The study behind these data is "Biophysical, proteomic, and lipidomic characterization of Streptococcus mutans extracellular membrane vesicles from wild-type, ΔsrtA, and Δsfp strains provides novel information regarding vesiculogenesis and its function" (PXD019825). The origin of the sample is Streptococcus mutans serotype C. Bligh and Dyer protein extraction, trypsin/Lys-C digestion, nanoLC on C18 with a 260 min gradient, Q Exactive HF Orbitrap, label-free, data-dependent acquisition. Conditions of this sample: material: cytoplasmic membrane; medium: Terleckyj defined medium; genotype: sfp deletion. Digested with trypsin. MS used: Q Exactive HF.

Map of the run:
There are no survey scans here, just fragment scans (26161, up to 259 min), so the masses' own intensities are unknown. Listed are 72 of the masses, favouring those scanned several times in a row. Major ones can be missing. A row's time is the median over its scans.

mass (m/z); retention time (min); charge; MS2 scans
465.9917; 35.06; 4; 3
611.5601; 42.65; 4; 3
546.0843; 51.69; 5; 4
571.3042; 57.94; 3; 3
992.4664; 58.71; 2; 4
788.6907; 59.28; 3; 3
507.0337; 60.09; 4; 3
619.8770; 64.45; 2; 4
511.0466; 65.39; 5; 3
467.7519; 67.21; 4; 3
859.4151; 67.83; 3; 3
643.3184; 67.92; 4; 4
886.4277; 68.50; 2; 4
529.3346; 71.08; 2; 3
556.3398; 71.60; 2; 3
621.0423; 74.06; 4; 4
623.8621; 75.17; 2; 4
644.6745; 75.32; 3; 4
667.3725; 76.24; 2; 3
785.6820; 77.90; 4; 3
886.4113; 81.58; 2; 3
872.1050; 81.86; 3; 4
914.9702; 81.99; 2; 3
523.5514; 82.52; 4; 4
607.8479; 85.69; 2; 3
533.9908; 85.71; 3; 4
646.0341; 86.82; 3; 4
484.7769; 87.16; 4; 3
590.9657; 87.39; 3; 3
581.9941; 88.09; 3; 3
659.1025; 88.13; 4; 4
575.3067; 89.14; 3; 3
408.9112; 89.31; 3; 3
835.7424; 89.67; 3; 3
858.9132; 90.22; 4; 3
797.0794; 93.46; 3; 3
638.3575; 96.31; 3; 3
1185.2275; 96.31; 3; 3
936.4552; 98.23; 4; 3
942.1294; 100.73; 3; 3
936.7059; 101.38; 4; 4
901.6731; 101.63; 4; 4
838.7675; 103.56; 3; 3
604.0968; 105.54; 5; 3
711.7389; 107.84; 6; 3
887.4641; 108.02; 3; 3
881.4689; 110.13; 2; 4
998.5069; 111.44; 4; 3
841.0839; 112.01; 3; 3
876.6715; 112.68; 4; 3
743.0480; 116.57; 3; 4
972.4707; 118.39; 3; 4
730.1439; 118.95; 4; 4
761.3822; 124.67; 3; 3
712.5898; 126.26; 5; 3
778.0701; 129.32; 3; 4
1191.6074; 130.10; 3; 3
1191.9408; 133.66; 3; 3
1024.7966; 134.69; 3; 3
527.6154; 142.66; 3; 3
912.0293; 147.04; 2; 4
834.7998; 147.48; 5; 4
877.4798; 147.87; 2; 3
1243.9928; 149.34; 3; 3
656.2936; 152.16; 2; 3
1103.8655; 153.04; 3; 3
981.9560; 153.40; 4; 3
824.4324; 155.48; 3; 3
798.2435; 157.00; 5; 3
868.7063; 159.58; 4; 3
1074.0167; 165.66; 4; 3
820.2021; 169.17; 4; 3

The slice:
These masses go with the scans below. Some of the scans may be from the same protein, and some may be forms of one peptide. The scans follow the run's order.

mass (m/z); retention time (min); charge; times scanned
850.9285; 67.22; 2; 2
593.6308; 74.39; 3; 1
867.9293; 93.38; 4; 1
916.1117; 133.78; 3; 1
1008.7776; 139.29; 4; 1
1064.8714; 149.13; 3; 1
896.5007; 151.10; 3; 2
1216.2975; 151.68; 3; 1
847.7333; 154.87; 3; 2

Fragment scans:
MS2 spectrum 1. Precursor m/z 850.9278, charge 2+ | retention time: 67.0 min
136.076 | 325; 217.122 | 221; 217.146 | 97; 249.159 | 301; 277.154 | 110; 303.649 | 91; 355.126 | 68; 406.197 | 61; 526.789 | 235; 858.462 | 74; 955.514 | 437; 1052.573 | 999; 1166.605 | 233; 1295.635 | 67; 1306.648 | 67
Leading candidate: YLEENPPLNEDVIR (high)
Peak identities: 136.076 [immonium Y], 249.159 [a2], 277.154 [b2], 406.197 [b3], 526.789 [y9^2+], 858.462 [y7], 955.514 [y8], 1052.573 [y9], 1166.605 [y10], 1295.635 [y11]

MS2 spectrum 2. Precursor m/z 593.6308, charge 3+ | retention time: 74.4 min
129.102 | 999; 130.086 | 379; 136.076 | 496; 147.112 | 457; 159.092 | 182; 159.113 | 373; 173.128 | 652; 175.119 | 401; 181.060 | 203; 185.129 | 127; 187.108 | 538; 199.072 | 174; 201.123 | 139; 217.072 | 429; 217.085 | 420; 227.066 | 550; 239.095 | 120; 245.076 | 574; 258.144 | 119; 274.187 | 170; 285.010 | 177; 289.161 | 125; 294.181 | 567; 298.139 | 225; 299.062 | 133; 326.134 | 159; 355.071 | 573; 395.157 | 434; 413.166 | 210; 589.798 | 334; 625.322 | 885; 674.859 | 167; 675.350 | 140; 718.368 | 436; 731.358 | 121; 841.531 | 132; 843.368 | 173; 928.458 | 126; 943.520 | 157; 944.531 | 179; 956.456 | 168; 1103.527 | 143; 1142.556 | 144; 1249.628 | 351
Leading candidate: EDVSVAGWDREQLFK (very high)
Peak identities: 129.102 [y1-H2O], 130.086 [y1-NH3], 147.112 [y1], 159.092 [immonium W], 159.113 [int VS-CO], 187.108 [int VS], 227.066 [b2-H2O], 245.076 [b2], 258.144 [int SVA], 294.181 [y2], 326.134 [b3-H2O], 413.166 [b4-H2O], 589.798 [y9^2+], 625.322 [y10^2+], 674.859 [y11^2+], 718.368 [y12^2+], 1249.628 [y10]

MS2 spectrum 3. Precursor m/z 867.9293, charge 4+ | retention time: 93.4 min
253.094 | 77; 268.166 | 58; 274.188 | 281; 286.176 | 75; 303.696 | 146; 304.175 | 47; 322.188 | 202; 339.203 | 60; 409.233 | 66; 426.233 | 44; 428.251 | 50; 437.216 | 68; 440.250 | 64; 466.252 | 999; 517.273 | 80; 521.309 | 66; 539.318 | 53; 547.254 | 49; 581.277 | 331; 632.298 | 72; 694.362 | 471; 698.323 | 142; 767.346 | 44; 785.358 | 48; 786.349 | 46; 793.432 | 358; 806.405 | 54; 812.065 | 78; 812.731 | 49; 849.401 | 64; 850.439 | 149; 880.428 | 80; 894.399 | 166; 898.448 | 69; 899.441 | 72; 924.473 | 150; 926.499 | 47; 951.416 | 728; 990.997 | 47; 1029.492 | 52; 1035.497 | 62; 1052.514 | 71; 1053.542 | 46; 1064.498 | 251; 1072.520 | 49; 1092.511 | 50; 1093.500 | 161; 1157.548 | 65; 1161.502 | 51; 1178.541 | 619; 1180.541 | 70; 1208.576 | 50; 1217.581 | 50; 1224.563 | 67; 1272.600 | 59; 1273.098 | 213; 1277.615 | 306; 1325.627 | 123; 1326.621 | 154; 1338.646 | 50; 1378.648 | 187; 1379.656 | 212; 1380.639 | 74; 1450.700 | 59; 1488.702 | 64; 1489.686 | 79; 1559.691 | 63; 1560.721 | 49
Leading candidate: not identified

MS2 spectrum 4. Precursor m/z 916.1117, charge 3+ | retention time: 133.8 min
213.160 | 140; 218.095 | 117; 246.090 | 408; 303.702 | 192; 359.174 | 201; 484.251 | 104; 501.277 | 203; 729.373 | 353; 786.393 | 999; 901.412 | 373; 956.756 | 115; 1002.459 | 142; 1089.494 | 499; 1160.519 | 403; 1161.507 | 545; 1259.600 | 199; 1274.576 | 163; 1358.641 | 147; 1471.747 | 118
Leading candidate: no reliable match
Several fragments fit a peptide of similar m/z: NMITGAAQMDGAILVVASTDGPMPQTR (3+, m/z 915.78): 246.090 [b2], 359.174 [b3], 501.277 [y4], 729.373 [y6], 786.393 [y7], 1089.494 [y10], 1161.507 [b12], 1259.600 [y12]

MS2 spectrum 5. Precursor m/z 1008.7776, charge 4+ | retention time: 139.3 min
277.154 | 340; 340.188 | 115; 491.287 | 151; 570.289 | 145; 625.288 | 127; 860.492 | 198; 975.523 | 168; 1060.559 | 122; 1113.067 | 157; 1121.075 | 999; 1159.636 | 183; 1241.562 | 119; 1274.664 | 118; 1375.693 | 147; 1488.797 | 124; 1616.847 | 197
Leading candidate: YLLTPEIFTILETQEPGAGNEVQLTDAIDTLNKTQR (high)
Peak identities: 277.154 [b2], 340.188 [int PEI], 491.287 [b4], 860.492 [y7], 975.523 [y8], 1060.559 [b9-H2O], 1121.075 [y21^2+], 1159.636 [y10], 1274.664 [y11], 1488.797 [y13], 1616.847 [y14]

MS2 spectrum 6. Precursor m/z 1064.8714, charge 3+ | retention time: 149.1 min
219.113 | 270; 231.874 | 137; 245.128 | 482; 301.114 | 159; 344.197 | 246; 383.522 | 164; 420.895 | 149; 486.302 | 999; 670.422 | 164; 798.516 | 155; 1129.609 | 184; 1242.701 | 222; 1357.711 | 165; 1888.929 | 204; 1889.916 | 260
Leading candidate: AFVGNEPFVVMLGDDLMDITDDKAIPLTR (high)
Peak identities: 219.113 [b2], 245.128 [int PF], 301.114 [int GNE], 344.197 [int PFV], 486.302 [y4], 670.422 [y6], 798.516 [y7], 1129.609 [y10], 1242.701 [y11], 1888.929 [y17], 1889.916 [y17 isotope]

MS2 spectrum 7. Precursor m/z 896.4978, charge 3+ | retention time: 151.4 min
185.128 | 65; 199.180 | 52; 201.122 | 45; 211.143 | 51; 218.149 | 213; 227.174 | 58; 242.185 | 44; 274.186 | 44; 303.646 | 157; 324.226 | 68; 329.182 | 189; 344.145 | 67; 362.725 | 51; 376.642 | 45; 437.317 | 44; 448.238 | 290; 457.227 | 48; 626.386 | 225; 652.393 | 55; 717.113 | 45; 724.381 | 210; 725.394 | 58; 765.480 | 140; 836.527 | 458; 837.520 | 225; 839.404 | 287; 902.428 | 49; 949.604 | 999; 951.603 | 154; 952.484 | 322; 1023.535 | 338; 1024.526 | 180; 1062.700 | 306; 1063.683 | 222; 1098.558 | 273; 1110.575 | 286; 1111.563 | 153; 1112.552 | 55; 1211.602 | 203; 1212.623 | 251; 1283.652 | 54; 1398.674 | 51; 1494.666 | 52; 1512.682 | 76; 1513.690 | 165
Leading candidate: ALLKEAPLLILDDATSALDYLTEAK (very high)
Peak identities: 185.128 [b2], 199.180 [int LL-CO], 201.122 [y2-NH3], 211.143 [int PL], 218.149 [y2], 227.174 [int LL], 242.185 [int LK], 324.226 [int PLL], 329.182 [y3-H2O], 344.145 [int LDD], 448.238 [y4], 457.227 [int ILDD], 626.386 [b6], 724.381 [y6], 836.527 [b8], 839.404 [y7], 949.604 [b9], 952.484 [y8], 1023.535 [y9], 1062.700 [b10], 1110.575 [y10], 1211.602 [y11], 1494.666 [y14-H2O], 1512.682 [y14]

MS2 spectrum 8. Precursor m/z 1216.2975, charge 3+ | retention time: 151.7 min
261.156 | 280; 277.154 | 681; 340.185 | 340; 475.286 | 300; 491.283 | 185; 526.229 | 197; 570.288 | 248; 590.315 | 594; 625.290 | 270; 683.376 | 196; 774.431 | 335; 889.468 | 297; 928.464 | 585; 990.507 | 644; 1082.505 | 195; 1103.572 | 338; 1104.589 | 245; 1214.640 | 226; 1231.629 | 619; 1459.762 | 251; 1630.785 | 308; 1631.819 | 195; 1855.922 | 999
Relative to scan 5, this peptide measures about 385.21 Da lighter. Shared peaks include that scan's b2 and b4. Moved by the same mass: that scan's y7 to 475.286 (y4 here), y8 to 590.315 (y5 here), y10 to 774.431 (y7 here), y11 to 889.468 (y8 here), y14 to 1231.629 (y11 here).
Leading candidate: YLLTPEIFTILETQEPGAGNEVQLTDAIDTLNK (high)
Peak identities: 261.156 [y2], 277.154 [b2], 340.185 [int PEI], 475.286 [y4], 491.283 [b4], 590.315 [y5], 774.431 [y7], 889.468 [y8], 928.464 [y18^2+], 990.507 [y9], 1214.640 [y11-NH3], 1231.629 [y11], 1459.762 [y13], 1855.922 [y18]

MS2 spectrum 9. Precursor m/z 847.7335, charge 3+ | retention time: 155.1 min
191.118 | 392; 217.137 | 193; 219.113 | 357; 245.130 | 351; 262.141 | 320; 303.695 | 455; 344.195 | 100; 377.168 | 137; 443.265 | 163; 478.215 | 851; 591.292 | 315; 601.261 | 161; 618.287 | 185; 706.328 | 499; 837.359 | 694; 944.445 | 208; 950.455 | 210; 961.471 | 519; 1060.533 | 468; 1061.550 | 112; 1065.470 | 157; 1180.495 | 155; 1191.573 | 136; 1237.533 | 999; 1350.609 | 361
Against scan 6, the neutral mass is about 651.41 Da lighter. Shared peaks include scan 6's b2. Moved by the same mass: scan 6's y11 to 591.292 (y5 here), y17 to 1237.533 (y11 here).
Leading candidate: AFVGNEPFVVMLGDDLMDITDDK (very high)
Peak identities: 191.118 [a2], 219.113 [b2], 245.130 [int PF], 262.141 [y2], 344.195 [int PFV], 377.168 [y3], 443.265 [int PFVV], 478.215 [y4], 591.292 [y5], 601.261 [b6-NH3], 618.287 [b6], 706.328 [y6], 837.359 [y7], 944.445 [b9-NH3], 950.455 [y8], 961.471 [b9], 1060.533 [b10], 1065.470 [y9], 1180.495 [y10], 1191.573 [b11], 1237.533 [y11], 1350.609 [y12]

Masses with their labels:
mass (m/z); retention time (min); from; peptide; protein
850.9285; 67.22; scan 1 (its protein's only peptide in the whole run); YLEENPPLNEDVIR; SMU_1719c (rests on one peptide)
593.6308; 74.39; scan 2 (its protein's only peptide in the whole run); EDVSVAGWDREQLFK; gatC (rests on one peptide)
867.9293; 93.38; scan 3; not assigned; -
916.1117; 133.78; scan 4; not assigned; -
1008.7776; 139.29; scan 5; YLLTPEIFTILETQEPGAGNEVQLTDAIDTLNKTQR; gluA
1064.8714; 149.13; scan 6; AFVGNEPFVVMLGDDLMDITDDKAIPLTR; gluA
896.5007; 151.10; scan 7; ALLKEAPLLILDDATSALDYLTEAK; ABC transporter ATP-binding protein (A0AAX1K4I5)
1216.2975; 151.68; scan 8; YLLTPEIFTILETQEPGAGNEVQLTDAIDTLNK; gluA
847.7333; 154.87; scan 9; AFVGNEPFVVMLGDDLMDITDDK; gluA

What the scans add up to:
- Scans 5, 6, 8 and 9: 4 peptides of UTP--glucose-1-phosphate uridylyltransferase (gluA, O66123). These scans cover residues 120-148 and 213-248 of its 306 residues.